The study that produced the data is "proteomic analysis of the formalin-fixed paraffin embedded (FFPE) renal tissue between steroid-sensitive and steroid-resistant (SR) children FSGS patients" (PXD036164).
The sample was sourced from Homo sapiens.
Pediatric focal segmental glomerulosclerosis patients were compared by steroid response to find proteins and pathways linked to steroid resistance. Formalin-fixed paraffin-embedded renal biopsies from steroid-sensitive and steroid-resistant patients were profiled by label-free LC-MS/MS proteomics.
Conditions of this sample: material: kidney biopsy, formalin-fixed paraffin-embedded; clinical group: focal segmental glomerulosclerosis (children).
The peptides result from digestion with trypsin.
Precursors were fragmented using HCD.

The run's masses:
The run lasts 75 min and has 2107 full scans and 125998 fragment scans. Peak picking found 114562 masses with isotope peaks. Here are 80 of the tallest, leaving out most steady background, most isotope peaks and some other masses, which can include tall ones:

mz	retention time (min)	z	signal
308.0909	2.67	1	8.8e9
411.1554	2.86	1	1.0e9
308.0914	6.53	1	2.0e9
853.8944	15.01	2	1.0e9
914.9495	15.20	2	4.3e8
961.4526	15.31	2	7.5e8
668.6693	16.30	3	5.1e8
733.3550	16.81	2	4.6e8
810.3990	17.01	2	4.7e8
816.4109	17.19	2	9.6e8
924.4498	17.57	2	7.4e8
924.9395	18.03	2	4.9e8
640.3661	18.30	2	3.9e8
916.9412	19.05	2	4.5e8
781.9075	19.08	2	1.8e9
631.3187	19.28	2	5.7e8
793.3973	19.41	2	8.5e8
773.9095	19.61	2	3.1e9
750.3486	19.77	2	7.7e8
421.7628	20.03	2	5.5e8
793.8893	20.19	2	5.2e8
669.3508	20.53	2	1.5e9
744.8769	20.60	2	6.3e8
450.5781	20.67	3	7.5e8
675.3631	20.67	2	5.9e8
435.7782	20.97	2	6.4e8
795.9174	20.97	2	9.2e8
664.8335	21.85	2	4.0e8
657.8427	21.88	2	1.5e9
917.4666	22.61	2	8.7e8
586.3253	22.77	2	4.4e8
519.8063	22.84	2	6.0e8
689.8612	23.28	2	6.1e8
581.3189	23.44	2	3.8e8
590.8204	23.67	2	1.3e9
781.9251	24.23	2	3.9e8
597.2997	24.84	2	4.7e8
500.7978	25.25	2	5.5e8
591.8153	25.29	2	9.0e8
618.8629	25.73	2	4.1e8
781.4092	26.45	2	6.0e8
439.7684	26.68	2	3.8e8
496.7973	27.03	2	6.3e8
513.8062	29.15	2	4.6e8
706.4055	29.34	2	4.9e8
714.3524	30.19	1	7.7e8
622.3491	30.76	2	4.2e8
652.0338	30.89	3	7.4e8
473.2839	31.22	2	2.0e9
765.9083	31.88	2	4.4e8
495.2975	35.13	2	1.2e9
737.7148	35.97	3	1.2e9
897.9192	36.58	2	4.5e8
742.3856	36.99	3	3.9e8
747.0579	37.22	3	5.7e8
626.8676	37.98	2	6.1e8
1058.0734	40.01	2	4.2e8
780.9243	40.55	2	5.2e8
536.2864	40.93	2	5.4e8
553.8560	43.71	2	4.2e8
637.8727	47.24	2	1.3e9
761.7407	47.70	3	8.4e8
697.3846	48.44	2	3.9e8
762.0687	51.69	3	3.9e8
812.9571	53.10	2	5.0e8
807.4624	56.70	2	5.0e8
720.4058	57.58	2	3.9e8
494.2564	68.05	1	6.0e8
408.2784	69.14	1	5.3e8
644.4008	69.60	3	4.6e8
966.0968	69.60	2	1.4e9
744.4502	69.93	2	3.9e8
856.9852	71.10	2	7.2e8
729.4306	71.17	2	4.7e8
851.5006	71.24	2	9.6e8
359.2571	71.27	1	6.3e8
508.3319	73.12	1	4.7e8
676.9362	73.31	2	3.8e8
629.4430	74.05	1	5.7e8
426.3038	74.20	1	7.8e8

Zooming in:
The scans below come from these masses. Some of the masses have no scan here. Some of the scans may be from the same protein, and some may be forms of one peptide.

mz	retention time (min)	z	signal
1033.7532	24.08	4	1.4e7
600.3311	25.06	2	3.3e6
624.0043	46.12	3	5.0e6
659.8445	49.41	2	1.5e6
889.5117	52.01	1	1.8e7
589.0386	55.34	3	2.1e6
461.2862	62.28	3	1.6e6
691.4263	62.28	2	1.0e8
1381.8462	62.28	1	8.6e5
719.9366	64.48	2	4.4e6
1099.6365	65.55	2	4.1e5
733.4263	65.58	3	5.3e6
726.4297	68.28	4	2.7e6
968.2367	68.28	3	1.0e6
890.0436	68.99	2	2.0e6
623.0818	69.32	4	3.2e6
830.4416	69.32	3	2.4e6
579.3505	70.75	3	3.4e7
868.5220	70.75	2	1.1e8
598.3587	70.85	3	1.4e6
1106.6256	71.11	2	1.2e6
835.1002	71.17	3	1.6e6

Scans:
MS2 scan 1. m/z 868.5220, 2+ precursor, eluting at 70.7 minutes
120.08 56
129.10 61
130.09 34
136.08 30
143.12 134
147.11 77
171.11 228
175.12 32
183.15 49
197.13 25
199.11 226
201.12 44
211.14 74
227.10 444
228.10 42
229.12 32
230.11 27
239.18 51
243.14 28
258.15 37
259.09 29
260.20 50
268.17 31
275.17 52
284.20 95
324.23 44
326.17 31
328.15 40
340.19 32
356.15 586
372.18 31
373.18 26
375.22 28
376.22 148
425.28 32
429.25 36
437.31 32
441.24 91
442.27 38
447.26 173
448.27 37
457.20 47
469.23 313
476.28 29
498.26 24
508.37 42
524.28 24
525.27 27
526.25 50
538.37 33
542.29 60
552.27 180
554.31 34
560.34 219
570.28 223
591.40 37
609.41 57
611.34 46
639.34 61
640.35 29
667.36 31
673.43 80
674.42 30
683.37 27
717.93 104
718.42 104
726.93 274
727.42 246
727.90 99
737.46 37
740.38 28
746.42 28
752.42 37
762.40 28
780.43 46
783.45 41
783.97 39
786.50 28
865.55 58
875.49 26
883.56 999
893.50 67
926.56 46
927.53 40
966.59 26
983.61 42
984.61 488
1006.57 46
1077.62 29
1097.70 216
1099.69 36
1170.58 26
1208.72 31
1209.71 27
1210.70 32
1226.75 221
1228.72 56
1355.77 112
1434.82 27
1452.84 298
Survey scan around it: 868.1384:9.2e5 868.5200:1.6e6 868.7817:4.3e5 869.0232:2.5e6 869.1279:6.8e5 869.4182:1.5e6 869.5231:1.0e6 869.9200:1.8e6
Leading candidate: GLLPEELTPLILATQK, 99%
From: Electron transfer flavoprotein subunit alpha, mitochondrial (ETFA, P13804)
What each peak is: y1-H2O 129.10, y1-NH3 130.09, a2 143.12, y1 147.11, b2 171.11, int. LP-CO 183.15, int. TP 199.11, int. LP 211.14, int. PE 227.10, int. TQ 230.11, int. EL 243.14, y2-NH3 258.15, int. EE 259.09, y2 275.17, b3 284.20, int. LLP 324.23, int. LPE 340.19, int. PEE 356.15, int. EEL 372.18, y3 376.22, int. LTPL 425.28, y4-H2O 429.25, int. PLIL 437.31, int. ELTP 441.24, y4 447.26, int. LPEE 469.23, y5 560.34, int. PEELT 570.28, a6 611.34, b6 639.34, y6 673.43, y13-NH3++ 718.42, y13++ 726.93, b7 752.42, y8-H2O 865.55, y8 883.56, y9 984.61, y10 1097.70, y11-H2O 1208.72, y11-NH3 1209.71, y11-NH3 iso1 1210.70, y11 1226.75, y12 1355.77, y13-H2O 1434.82, y13 1452.84

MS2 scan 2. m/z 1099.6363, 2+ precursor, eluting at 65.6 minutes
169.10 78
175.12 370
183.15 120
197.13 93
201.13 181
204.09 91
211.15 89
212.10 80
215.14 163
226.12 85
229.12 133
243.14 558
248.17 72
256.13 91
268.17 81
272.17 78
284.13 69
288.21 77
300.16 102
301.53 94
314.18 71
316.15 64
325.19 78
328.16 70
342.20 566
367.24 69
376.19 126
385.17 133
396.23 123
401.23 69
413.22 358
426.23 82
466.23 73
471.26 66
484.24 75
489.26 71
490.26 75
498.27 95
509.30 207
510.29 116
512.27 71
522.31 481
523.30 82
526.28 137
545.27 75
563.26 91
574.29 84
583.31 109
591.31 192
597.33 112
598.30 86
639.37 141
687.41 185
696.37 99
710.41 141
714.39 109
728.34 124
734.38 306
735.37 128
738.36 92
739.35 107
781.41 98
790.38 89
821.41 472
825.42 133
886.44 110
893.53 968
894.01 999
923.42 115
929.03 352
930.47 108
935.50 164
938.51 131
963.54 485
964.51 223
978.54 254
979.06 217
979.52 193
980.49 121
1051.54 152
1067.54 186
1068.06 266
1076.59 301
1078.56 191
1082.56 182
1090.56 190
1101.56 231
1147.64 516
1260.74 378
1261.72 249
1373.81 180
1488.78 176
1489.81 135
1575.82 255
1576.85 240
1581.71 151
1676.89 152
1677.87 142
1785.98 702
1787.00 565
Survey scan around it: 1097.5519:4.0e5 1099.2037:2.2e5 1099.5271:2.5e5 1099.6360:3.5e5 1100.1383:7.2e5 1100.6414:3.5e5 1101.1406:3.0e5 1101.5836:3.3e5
Leading candidate: LEVAPISDIIAIK(me)SPDTFVR, 90%
From: Electron transfer flavoprotein subunit alpha, mitochondrial (ETFA, P13804)
What each peak is: y1 175.12, a2 215.14, b2 243.14, b3 342.20, b5 510.29, y4 522.31, int. PISDI 526.28, int. PISDII 639.37, y12++ 687.41, b7 710.41, y6 734.38, y7 821.41, b8 825.42, y17++ 929.03, b9 938.51, y8 963.54, y18++ 978.54, y9 1076.59, y10 1147.64, y11 1260.74, y12 1373.81, y16 1785.98

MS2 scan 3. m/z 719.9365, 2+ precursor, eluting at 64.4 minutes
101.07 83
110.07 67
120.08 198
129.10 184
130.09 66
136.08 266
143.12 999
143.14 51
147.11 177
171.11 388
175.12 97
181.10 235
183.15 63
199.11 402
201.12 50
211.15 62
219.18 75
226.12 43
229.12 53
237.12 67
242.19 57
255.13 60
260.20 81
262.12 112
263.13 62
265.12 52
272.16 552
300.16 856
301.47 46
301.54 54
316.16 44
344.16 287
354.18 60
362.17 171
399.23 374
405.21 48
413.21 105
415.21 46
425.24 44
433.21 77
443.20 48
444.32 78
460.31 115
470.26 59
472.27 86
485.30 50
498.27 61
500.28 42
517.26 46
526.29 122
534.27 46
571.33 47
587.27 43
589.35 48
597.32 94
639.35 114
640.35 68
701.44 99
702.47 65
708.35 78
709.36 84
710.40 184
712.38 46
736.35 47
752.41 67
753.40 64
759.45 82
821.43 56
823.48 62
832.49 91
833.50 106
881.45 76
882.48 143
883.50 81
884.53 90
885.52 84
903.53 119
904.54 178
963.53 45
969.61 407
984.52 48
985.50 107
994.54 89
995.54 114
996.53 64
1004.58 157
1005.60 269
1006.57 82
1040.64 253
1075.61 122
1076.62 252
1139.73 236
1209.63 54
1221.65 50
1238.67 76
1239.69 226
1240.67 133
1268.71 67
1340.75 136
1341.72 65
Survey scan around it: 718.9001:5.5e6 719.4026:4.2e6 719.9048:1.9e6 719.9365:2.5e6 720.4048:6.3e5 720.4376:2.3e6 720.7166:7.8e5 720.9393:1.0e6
Leading candidate: (cam)-LEVAPISDIIAIK, 85%; another sequence or form, 15%
From: Electron transfer flavoprotein subunit alpha, mitochondrial (ETFA, P13804)
What each peak is: y1-H2O 129.10, y1-NH3 130.09, a1 143.12, y1 147.11, b1 171.11, y2 260.20, a2 272.16, b2 300.16, b3 399.23, int. PISD 413.21, y4 444.32, b4 470.26, y9++ 485.30, int. PISDI 526.29, y7 759.45, y9 969.61, b9 995.54, y10 1040.64, y11 1139.73

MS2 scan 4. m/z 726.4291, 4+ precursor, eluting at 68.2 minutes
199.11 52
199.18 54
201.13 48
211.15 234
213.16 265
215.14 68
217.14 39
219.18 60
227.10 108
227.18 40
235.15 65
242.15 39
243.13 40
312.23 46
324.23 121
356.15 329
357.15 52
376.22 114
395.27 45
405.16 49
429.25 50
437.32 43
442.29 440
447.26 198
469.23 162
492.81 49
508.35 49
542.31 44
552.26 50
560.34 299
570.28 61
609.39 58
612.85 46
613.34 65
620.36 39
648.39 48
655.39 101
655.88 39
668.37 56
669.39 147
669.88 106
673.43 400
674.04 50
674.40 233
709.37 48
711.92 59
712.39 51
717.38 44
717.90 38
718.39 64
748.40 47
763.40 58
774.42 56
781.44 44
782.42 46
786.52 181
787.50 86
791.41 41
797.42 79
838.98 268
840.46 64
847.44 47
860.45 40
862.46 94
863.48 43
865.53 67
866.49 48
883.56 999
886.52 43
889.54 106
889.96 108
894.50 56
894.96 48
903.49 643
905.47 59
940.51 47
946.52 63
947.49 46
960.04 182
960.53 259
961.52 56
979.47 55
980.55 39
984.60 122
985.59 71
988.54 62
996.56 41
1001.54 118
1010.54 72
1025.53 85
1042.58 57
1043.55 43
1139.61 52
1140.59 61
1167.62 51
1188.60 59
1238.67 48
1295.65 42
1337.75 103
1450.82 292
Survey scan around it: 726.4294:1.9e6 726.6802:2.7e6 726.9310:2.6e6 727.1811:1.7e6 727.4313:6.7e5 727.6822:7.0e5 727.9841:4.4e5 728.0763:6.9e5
Against scan 1, this peptide measures about 1166.66 Da heavier. The peaks in common include scan 1's y3, y4, y5, y6, y8 and y9. Moved by the same mass: that scan's b2 to 1337.75 (b12 here).
Leading candidate: VLVAQHDVYK(me)GLLPEELTPLILATQK, 85%; another sequence or form, 15%
From: Electron transfer flavoprotein subunit alpha, mitochondrial (ETFA, P13804)
What each peak is: int. TP 199.11, int. LP 211.15, b2 213.16, int. LT 215.14, int. PE 227.10, int. EL 243.13, b3 312.23, int. LLP 324.23, int. PEE 356.15, y3 376.22, y4-H2O 429.25, int. PLIL 437.32, y8++ 442.29, y4 447.26, int. LPEE 469.23, y9++ 492.81, int. PLILA 508.35, y5 560.34, int. PEELT 570.28, b11++ 612.85, b6 648.39, b12++ 669.39, y12-NH3++ 669.88, y6 673.43, b18+++ 674.04, y13-H2O++ 717.90, y13-NH3++ 718.39, b7 763.40, y7 786.52, b15++ 838.98, b8 862.46, y8 883.56, b16-H2O++ 894.50, b16-NH3++ 894.96, b16++ 903.49, b17++ 960.04, b17++ iso1 960.53, y9 984.60, b18-H2O++ 1001.54, b18++ 1010.54, b9 1025.53, b12 1337.75, b13 1450.82

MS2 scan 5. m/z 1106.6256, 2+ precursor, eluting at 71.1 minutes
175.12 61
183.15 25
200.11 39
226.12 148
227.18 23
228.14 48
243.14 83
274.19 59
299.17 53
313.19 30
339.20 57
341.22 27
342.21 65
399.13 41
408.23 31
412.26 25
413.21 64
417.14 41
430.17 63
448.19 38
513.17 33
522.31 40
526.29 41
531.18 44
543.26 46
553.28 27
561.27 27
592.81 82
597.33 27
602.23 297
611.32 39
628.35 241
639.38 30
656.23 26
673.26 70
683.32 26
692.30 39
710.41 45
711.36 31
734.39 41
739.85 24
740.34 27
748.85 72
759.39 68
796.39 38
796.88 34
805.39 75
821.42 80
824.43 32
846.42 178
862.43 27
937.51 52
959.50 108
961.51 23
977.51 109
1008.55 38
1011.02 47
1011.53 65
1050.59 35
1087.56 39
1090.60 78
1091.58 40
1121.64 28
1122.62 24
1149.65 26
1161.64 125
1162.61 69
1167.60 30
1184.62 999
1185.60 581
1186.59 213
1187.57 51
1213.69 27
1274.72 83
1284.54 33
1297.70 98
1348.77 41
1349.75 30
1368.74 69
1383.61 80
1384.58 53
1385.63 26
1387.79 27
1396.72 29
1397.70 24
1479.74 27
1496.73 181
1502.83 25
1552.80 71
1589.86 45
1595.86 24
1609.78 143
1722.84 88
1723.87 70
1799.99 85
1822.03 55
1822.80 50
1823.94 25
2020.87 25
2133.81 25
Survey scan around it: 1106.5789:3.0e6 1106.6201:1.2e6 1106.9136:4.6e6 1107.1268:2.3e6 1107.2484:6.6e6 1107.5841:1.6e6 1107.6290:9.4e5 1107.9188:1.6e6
Compared with scan 2, this peptide measures about 13.98 Da heavier. The peaks in common include scan 2's b2, b3, b7, y1, y4, y6 and y7. Moved by the same mass: that scan's y8 to 977.51, y10 to 1161.64, y11 to 1274.72, y12 to 1387.79, y16 to 1799.99.
Leading candidate: LEVAPISDIIAIK(fo)SPDTFVR, 90%
From: Electron transfer flavoprotein subunit alpha, mitochondrial (ETFA, P13804)
What each peak is: y1 175.12, b2 243.14, y2 274.19, b3 342.21, y4 522.31, b7 710.41, y6 734.39, y7 821.42, y8-H2O 959.50, b18-NH3++ 961.51, y8 977.51, y9 1090.60, y10 1161.64, y11 1274.72, y12 1387.79, y13 1502.83, y14 1589.86, y16 1799.99

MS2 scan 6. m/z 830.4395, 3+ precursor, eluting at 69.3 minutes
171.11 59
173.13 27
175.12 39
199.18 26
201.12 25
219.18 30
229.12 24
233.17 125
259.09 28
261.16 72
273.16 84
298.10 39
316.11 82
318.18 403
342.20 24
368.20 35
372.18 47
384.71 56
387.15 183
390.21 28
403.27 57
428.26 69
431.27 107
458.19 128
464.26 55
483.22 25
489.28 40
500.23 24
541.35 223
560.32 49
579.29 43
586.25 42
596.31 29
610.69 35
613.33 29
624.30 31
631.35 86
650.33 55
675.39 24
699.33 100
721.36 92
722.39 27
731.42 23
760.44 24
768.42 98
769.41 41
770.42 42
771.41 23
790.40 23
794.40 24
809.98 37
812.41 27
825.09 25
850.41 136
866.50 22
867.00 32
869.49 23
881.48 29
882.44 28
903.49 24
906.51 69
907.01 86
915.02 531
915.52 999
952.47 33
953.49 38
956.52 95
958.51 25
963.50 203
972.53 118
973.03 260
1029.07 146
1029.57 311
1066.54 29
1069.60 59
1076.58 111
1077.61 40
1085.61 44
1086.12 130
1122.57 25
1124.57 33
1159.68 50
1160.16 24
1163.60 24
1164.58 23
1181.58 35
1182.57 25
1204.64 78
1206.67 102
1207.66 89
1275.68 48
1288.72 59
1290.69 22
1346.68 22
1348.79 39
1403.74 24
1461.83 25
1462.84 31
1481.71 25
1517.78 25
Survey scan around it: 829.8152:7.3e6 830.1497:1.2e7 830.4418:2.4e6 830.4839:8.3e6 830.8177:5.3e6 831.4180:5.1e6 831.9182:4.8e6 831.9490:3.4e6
Leading candidate: SGENFK(me)LLYDLADQLHAAVGASR, 30%; SGE(me)NFKLLYDLADQLHAAVGASR, 10%; another sequence or form, 60%
These differ only in where the modification sits.
From: Electron transfer flavoprotein subunit alpha, mitochondrial (ETFA, P13804), if the peptide is right
What each peak is for the first candidate: y1 175.12, y8++ 384.71, y4 390.21, y5 489.28, y6 560.32, y7 631.35, y8 768.42, b7 790.40, y9 881.48, b8 903.49, b9 1066.54, y11 1124.57, y21-NH3++ 1164.58, b10 1181.58, y13-H2O 1290.69

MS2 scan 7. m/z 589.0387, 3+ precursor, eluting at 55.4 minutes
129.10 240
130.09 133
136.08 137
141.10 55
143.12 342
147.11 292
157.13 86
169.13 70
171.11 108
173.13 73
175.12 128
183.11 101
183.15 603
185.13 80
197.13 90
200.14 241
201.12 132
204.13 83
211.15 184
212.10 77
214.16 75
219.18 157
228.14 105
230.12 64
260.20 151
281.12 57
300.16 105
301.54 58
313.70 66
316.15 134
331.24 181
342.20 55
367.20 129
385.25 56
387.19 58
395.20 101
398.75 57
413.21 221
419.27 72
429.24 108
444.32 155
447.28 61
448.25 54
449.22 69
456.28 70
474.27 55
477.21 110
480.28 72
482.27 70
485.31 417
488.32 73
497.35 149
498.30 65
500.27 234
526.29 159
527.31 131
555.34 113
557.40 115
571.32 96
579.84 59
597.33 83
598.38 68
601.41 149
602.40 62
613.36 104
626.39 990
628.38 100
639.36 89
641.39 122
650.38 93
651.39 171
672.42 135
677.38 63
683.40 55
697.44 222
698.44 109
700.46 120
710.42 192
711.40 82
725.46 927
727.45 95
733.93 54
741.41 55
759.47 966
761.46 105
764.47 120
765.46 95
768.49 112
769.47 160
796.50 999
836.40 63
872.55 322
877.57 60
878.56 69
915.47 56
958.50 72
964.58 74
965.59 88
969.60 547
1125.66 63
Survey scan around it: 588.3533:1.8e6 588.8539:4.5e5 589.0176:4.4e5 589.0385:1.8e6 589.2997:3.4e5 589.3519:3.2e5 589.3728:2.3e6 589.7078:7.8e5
Relative to scan 3, this peptide measures about 326.24 Da heavier. Shared peaks include scan 3's y1, y2, y4, y7, y9 and y9++. Shifted by that mass: that scan's b1 to 497.35 (b5 here), b2 to 626.39 (b6 here), b3 to 725.46 (b7 here), b4 to 796.50 (b8 here).
Leading candidate: VAAK(me)LEVAPISDIIAIK, 80%; VAAKLE(me)VAPISDIIAIK, 5%; another sequence or form, 15%
These differ only in where the modification sits.
From: Electron transfer flavoprotein subunit alpha, mitochondrial (ETFA, P13804)
What each peak is for the first candidate: y1-H2O 129.10, y1-NH3 130.09, a2 143.12, y1 147.11, int. IA-CO 157.13, b2 171.11, int. IS-CO 173.13, int. IS-H2O 183.11, int. PI-CO 183.15, int. IA 185.13, int. IS 201.12, int. PI 211.15, a3 214.16, y2 260.20, int. EVA 300.16, b6++ 313.70, int. ISD 316.15, y3 331.24, int. LEV 342.20, int. K(me)LE 385.25, b8++ 398.75, int. ISDI 429.24, y4 444.32, b9++ 447.28, int. AK(me)LE 456.28, y9++ 485.31, b5 497.35, y5 557.40, b6 626.39, y6 672.42, b7 725.46, y7 759.47, b8 796.50, y8 872.55, y9 969.60

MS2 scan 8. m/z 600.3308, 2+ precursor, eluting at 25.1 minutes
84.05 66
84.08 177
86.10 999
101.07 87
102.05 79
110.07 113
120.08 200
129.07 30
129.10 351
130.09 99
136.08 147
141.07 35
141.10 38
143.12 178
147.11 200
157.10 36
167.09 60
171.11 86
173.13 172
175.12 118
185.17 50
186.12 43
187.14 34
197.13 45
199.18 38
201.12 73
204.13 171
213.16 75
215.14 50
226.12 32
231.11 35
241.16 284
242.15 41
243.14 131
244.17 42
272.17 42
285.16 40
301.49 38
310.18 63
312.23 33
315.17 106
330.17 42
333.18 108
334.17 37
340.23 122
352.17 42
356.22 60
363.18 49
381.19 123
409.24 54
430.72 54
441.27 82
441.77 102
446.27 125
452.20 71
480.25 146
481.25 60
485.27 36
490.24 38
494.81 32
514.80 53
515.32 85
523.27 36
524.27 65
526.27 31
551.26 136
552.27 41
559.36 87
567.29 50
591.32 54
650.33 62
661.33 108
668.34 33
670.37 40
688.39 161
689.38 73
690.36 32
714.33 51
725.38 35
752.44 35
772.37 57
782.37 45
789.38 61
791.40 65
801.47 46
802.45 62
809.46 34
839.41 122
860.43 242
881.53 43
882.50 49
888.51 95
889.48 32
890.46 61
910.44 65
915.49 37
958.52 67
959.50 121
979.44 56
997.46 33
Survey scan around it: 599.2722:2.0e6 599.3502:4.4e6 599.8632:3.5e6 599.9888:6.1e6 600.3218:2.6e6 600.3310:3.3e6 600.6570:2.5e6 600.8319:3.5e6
Leading candidate: (fo)-VLVAQHDVYK, 80%; another sequence or form, 20%
From: Electron transfer flavoprotein subunit alpha, mitochondrial (ETFA, P13804), if the peptide is right
What each peak is: Q-NH3 immonium 84.05, K-NH3 immonium 84.08, L/I immonium 86.10, Q immonium 101.07, H immonium 110.07, y1-H2O 129.10, y1-NH3 130.09, Y immonium 136.08, y1 147.11, a2 213.16, b2 241.16, y2 310.18, a3 312.23, b3 340.23, y3 409.24, y7++ 430.72, y8++ 480.25, y4 524.27, precursor-H2O++ 591.32, y5 661.33, y6-NH3 772.37, y6 789.38, b7 791.40, y7 860.43, b8 890.46, y8 959.50

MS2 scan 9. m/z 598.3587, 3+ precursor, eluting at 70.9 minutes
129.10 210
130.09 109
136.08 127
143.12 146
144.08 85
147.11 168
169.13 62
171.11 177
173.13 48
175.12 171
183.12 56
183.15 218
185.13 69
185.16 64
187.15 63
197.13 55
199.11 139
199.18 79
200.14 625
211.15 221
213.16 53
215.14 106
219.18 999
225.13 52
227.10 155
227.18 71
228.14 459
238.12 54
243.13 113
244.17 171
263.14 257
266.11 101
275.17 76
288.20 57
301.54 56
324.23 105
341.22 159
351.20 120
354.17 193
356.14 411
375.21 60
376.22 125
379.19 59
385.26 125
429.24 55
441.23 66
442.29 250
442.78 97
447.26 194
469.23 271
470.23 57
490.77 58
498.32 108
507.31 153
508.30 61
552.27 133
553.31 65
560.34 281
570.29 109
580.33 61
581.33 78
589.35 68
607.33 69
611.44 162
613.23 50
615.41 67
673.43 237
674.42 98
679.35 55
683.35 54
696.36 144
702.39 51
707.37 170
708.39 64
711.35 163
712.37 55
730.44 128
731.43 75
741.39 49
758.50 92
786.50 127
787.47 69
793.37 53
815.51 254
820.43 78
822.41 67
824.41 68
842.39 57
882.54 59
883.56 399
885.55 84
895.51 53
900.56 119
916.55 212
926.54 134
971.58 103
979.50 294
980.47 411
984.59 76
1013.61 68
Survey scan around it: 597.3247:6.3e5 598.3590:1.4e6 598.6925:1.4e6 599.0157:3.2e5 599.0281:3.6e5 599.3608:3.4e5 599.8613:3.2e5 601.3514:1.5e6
Against scan 1, the neutral mass is about 57.02 Da heavier. The peaks in common include that scan's y1, y2, y3, y4, y5, y6, y8 and y9. Shifted by that mass: that scan's b2 to 228.14, b3 to 341.22, b6 to 696.36.
Leading candidate: (cam)-GLLPEELTPLILATQK, 75%; another sequence or form, 25%
From: Electron transfer flavoprotein subunit alpha, mitochondrial (ETFA, P13804), if the peptide is right
What each peak is: y1-H2O 129.10, y1-NH3 130.09, y1 147.11, a2 200.14, b2 228.14, y2 275.17, int. LLP 324.23, b3 341.22, int. PEE 356.14, y3 376.22, y4-H2O 429.24, int. ELTP 441.23, y8++ 442.29, y4 447.26, int. LPEE 469.23, y5 560.34, y6 673.43, b6 696.36, y7 786.50, y8 883.56, y9 984.59

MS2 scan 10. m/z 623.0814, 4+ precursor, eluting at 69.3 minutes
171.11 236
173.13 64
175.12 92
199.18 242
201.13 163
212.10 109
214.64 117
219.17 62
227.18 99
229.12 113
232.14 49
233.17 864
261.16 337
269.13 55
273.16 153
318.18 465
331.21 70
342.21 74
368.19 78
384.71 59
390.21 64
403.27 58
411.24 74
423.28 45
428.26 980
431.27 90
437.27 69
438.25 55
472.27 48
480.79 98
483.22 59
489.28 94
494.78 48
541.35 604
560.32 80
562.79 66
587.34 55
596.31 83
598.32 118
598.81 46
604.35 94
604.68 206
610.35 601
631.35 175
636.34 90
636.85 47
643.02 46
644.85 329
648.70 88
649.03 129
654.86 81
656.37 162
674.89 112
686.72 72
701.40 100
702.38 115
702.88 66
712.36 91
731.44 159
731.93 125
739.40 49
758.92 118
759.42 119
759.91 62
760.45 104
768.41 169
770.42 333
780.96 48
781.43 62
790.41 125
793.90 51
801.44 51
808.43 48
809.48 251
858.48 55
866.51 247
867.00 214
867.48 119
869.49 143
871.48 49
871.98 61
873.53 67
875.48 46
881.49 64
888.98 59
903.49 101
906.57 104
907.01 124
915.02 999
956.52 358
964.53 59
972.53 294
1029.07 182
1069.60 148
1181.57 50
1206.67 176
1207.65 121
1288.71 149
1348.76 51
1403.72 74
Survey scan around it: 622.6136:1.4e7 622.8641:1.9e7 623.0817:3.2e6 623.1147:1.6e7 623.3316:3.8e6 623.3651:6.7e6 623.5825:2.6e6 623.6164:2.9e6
Leading candidate: SGENFK(me)LLYDLADQLHAAVGASR, 30%; SGE(me)NFKLLYDLADQLHAAVGASR, 10%; another sequence or form, 60%
These differ only in where the modification sits.
From: Electron transfer flavoprotein subunit alpha, mitochondrial (ETFA, P13804), if the peptide is right
What each peak is for the first candidate: y1 175.12, y8++ 384.71, y4 390.21, y5 489.28, y6 560.32, y11++ 562.79, y12++ 598.32, y7 631.35, y13++ 654.86, y14++ 712.36, y20+++ 739.40, y8 768.41, b7 790.41, y15++ 793.90, y9 881.49, b8 903.49, b10 1181.57

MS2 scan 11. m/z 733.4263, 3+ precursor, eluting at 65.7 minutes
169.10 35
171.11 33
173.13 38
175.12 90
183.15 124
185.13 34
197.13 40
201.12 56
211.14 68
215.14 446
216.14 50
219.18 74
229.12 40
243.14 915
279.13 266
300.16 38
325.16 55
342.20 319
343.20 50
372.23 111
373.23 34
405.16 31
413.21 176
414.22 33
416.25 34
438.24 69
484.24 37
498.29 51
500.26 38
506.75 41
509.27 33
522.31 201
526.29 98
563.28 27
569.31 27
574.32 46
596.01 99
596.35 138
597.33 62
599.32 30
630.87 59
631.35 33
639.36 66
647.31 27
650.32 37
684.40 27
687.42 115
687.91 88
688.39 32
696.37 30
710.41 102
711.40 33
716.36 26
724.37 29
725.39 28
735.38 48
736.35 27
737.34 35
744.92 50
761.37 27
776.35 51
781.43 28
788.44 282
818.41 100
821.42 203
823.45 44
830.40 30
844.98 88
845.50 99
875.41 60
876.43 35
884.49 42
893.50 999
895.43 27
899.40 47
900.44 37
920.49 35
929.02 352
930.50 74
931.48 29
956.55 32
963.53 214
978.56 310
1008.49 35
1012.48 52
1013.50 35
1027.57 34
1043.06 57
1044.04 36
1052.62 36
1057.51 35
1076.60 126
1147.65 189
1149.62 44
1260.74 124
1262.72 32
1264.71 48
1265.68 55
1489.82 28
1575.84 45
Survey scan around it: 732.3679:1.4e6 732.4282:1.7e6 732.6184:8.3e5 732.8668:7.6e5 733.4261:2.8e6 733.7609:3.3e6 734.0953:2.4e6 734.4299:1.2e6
Same neutral mass as scan 2, in a different charge state and at about the same time. Recurring here: scan 2's y7, y8, y9, y10, y11, y12++, y17++ and y18++.
Leading candidate: LEVAPISDIIAIK(me)SPDTFVR, 90%
From: Electron transfer flavoprotein subunit alpha, mitochondrial (ETFA, P13804)
What each peak is: int. AP 169.10, int. VA 171.11, int. IS-CO 173.13, y1 175.12, int. PI-CO 183.15, int. IA 185.13, int. IS 201.12, int. PI 211.14, a2 215.14, a2 iso1 216.14, int. EV 229.12, b2 243.14, int. EVA 300.16, b3 342.20, y4 522.31, y10++ 574.32, y11++ 630.87, y12++ 687.42, b7 710.41, y6-H2O 716.36, y13++ 744.92, y14++ 788.44, y7 821.42, y15++ 844.98, y16-H2O++ 884.49, y16++ 893.50, y17++ 929.02, y8 963.53, y18++ 978.56, y9 1076.60, y10 1147.65, y11 1260.74

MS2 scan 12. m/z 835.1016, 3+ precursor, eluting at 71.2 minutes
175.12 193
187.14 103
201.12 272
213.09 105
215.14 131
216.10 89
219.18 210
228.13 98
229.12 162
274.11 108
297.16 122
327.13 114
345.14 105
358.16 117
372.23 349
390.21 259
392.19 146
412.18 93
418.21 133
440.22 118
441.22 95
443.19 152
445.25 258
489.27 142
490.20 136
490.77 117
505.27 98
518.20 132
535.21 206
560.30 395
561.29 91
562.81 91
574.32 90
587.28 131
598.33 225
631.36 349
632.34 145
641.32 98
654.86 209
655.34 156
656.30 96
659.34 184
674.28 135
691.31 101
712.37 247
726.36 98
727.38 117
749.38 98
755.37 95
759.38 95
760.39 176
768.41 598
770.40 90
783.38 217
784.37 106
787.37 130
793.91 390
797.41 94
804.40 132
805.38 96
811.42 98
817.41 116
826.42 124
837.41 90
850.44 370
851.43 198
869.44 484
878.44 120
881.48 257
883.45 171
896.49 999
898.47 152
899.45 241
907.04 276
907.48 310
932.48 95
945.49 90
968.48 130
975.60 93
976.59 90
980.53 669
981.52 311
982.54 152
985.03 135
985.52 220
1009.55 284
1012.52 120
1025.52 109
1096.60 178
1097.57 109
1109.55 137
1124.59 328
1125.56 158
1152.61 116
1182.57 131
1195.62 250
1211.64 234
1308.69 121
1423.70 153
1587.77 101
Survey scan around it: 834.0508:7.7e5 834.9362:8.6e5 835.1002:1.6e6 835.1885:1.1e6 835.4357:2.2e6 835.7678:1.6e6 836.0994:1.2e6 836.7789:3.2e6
Leading candidate: SGENFK(fo)LLYDLADQLHAAVGASR, 90%
From: Electron transfer flavoprotein subunit alpha, mitochondrial (ETFA, P13804)
What each peak is: y1 175.12, int. GAS 216.10, int. AVG 228.13, b3 274.11, y4 390.21, int. LYD 392.19, y5 489.27, y10++ 505.27, b5 535.21, y7 631.36, y13++ 654.86, b6-NH3 674.28, b6 691.31, y14++ 712.37, y8 768.41, b7-NH3 787.37, y15++ 793.91, b7 804.40, y16++ 850.44, y9 881.48, y17-NH3++ 898.47, b8-H2O 899.45, y18++ 985.03, y10 1009.55, y11 1124.59, y12 1195.62, y13 1308.69

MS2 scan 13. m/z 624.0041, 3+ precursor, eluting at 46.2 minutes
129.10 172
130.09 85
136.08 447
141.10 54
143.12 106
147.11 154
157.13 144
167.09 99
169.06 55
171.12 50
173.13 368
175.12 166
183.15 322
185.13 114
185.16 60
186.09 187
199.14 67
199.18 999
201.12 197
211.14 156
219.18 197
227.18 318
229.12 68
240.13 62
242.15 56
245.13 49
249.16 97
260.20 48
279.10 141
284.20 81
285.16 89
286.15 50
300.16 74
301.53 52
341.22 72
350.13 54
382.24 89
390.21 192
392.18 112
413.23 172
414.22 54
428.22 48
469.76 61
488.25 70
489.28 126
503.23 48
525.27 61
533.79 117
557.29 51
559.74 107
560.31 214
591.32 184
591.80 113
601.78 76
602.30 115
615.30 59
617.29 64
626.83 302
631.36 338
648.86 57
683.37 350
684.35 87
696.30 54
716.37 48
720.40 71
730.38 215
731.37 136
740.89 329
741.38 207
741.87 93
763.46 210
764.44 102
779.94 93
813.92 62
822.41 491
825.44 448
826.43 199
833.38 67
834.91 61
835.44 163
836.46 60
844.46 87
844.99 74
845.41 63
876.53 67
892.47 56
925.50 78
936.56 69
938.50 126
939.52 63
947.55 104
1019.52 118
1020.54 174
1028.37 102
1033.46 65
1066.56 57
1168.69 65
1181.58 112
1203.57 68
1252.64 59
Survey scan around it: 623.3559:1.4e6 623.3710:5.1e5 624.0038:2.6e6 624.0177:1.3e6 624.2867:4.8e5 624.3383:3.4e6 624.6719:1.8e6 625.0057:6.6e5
Relative to scan 12, the neutral mass is about 633.29 Da lighter. Recurring here: that scan's y1, y4, y5 and y7. Shifted by that mass, divided by the ion's charge: that scan's y16++ to 533.79 (y10++ here).
Leading candidate: LLYDLADQLH(cam)AAVGASR, 75%; another sequence or form, 25%
From: Electron transfer flavoprotein subunit alpha, mitochondrial (ETFA, P13804), if the peptide is right
What each peak is: Y immonium 136.08, int. LA-CO 157.13, y1 175.12, int. LA 185.13, a2 199.18, int. DL-CO 201.12, b2 227.18, int. DL 229.12, int. QL 242.15, y2-NH3 245.13, int. YD 279.10, y4 390.21, int. LYD 392.18, y8++ 413.23, y9++ 469.76, y5 489.28, y10++ 533.79, y6 560.31, y11++ 591.32, y12++ 626.83, y7 631.36, y13++ 683.37, b13++ 740.89, y15++ 822.41, y8 825.44, y9 938.50, y10 1066.56, y11 1181.58, y12 1252.64

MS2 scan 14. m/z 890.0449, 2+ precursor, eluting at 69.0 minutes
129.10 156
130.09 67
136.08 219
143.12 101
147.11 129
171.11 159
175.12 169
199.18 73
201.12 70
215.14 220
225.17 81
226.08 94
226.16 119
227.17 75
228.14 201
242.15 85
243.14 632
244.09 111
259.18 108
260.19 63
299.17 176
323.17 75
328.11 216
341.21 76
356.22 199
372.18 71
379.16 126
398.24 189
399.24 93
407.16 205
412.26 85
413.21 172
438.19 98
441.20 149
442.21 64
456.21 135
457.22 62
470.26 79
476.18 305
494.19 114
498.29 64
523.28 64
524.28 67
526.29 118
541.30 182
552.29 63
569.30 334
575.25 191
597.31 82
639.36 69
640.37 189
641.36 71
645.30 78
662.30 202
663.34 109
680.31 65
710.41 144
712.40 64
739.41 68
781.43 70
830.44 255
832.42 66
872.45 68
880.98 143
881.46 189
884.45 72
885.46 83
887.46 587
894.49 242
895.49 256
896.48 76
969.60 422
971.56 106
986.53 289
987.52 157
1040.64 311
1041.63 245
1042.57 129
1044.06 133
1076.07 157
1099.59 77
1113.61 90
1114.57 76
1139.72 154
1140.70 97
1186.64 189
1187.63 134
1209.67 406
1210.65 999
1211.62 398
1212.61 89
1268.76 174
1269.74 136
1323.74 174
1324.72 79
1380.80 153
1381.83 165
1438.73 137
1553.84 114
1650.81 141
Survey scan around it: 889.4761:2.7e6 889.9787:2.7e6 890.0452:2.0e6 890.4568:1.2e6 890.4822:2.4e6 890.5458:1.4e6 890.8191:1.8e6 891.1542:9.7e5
Leading candidate: VAAK(fo)LEVAPISDIIAIK, 40%; another sequence or form, 60%
From: Electron transfer flavoprotein subunit alpha, mitochondrial (ETFA, P13804), if the peptide is right
What each peak is: y1-H2O 129.10, y1-NH3 130.09, a2 143.12, y1 147.11, b2 171.11, b3 242.15, y2 260.19, b4 398.24, b6 640.37, y9 969.60, y10 1040.64, y11 1139.72, y12 1268.76, y13 1381.83

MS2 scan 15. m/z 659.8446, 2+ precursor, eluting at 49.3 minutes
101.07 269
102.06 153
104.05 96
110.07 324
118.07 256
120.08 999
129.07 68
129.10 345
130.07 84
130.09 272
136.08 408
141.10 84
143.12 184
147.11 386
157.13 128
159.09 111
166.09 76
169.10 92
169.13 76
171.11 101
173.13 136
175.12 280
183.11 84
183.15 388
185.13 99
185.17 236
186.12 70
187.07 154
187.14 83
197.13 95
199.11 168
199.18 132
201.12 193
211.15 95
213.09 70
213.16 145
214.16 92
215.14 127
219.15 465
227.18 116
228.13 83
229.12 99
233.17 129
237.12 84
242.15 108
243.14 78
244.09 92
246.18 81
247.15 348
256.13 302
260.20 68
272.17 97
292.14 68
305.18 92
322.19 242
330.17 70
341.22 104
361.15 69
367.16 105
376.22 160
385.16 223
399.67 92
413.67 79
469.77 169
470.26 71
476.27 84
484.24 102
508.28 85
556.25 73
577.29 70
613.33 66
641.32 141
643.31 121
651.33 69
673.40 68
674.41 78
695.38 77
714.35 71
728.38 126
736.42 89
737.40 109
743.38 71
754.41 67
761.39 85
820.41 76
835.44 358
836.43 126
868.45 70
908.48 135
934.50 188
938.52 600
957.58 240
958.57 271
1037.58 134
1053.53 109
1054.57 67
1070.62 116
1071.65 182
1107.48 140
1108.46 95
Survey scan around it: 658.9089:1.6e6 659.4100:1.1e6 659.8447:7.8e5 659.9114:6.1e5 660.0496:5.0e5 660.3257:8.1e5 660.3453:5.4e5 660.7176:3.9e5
Leading candidate: (fo)-LGGEVSC(cam)LVAGTK, 80%; another sequence or form, 20%
From: Electron transfer flavoprotein subunit alpha, mitochondrial (ETFA, P13804), if the peptide is right
What each peak is: E immonium 102.06, y1-H2O 129.10, y1-NH3 130.09, y1 147.11, a2 171.11, b2 199.11, a3 228.13, b3 256.13, y3 305.18, b4-H2O 367.16, y4 376.22, b4 385.16, b5 484.24, precursor-NH3++ 651.33, y8 835.44, y9 934.50

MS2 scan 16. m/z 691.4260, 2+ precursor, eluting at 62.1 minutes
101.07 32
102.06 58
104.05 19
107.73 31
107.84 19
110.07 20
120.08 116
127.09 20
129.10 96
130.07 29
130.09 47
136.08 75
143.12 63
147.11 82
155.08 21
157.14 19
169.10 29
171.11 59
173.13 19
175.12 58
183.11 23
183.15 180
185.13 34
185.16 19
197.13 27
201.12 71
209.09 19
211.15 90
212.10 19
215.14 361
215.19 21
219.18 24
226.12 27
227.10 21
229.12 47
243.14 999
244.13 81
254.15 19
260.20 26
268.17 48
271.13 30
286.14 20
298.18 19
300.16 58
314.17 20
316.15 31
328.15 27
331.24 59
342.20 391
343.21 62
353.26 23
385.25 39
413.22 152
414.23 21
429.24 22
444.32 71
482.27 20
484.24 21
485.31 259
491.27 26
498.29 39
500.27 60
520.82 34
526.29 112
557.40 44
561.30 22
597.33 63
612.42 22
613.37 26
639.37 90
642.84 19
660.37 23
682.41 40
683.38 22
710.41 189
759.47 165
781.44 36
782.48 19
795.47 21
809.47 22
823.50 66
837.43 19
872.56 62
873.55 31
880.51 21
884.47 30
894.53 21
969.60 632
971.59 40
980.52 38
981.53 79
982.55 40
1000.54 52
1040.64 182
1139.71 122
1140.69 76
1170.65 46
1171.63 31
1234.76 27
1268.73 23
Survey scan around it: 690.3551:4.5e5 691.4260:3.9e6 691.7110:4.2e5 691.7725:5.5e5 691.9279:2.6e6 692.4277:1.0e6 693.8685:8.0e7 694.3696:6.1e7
Against scan 3, this peptide measures about 57.02 Da lighter. Shared peaks include scan 3's y1, y2, y4, y7, y9, y9++, y10 and y11. Shifted by that mass: that scan's b2 to 243.14, b3 to 342.20.
Leading candidate: LEVAPISDIIAIK, 99%
From: Electron transfer flavoprotein subunit alpha, mitochondrial (ETFA, P13804)
What each peak is: E immonium 102.06, y1-H2O 129.10, y1-NH3 130.09, int. VA-CO 143.12, y1 147.11, int. IA-CO 157.14, int. AP 169.10, int. VA 171.11, int. IS-CO 173.13, int. IS-H2O 183.11, int. PI-CO 183.15, int. IA 185.13, int. IS 201.12, int. PI 211.15, a2 215.14, int. EV 229.12, b2 243.14, y2 260.20, int. VAP 268.17, int. PIS 298.18, int. EVA 300.16, int. ISD 316.15, y3 331.24, b3 342.20, int. ISDI 429.24, y4 444.32, y9++ 485.31, y10++ 520.82, int. PISDI 526.29, y5 557.40, int. PISDII 639.37, precursor-H2O++ 682.41, b7 710.41, y7 759.47, y8 872.56, y9 969.60, y10 1040.64, y11 1139.71

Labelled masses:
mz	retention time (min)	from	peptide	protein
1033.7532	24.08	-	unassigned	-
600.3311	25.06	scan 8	(fo)-VLVAQHDVYK (uncertain)	ETFA, if the peptide is right
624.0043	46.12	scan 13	LLYDLADQLH(cam)AAVGASR (uncertain)	ETFA, if the peptide is right
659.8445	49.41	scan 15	(fo)-LGGEVSC(cam)LVAGTK (uncertain)	ETFA, if the peptide is right
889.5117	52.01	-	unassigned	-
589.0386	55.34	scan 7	VAAK(me)LEVAPISDIIAIK (site uncertain)	ETFA
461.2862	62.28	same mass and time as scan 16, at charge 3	LEVAPISDIIAIK	ETFA
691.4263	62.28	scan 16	LEVAPISDIIAIK	ETFA
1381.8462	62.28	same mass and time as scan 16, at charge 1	LEVAPISDIIAIK	ETFA
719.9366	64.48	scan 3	(cam)-LEVAPISDIIAIK	ETFA
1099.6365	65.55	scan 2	LEVAPISDIIAIK(me)SPDTFVR	ETFA
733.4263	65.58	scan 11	LEVAPISDIIAIK(me)SPDTFVR	ETFA
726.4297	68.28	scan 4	VLVAQHDVYK(me)GLLPEELTPLILATQK	ETFA
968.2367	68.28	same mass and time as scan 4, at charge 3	VLVAQHDVYK(me)GLLPEELTPLILATQK	ETFA
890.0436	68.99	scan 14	VAAK(fo)LEVAPISDIIAIK (only a guess)	ETFA, if the peptide is right
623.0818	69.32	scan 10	SGENFK(me)LLYDLADQLHAAVGASR (only a guess)	ETFA, if the peptide is right
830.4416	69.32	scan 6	SGENFK(me)LLYDLADQLHAAVGASR (only a guess)	ETFA, if the peptide is right
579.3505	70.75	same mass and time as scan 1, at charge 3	GLLPEELTPLILATQK	ETFA
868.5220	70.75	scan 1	GLLPEELTPLILATQK	ETFA
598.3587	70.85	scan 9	(cam)-GLLPEELTPLILATQK (uncertain)	ETFA, if the peptide is right
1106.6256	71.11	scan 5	LEVAPISDIIAIK(fo)SPDTFVR	ETFA
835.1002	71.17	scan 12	SGENFK(fo)LLYDLADQLHAAVGASR	ETFA

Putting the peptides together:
- Scans 1, 2, 3, 4, 5, 7, 11, 12 and 16: 6 peptides of Electron transfer flavoprotein subunit alpha, mitochondrial (ETFA, P13804). These scans cover residues 76-101, 123-146 and 227-249 of its 333 residues. Scans 6, 8, 9, 10, 13, 14 and 15 may belong here too.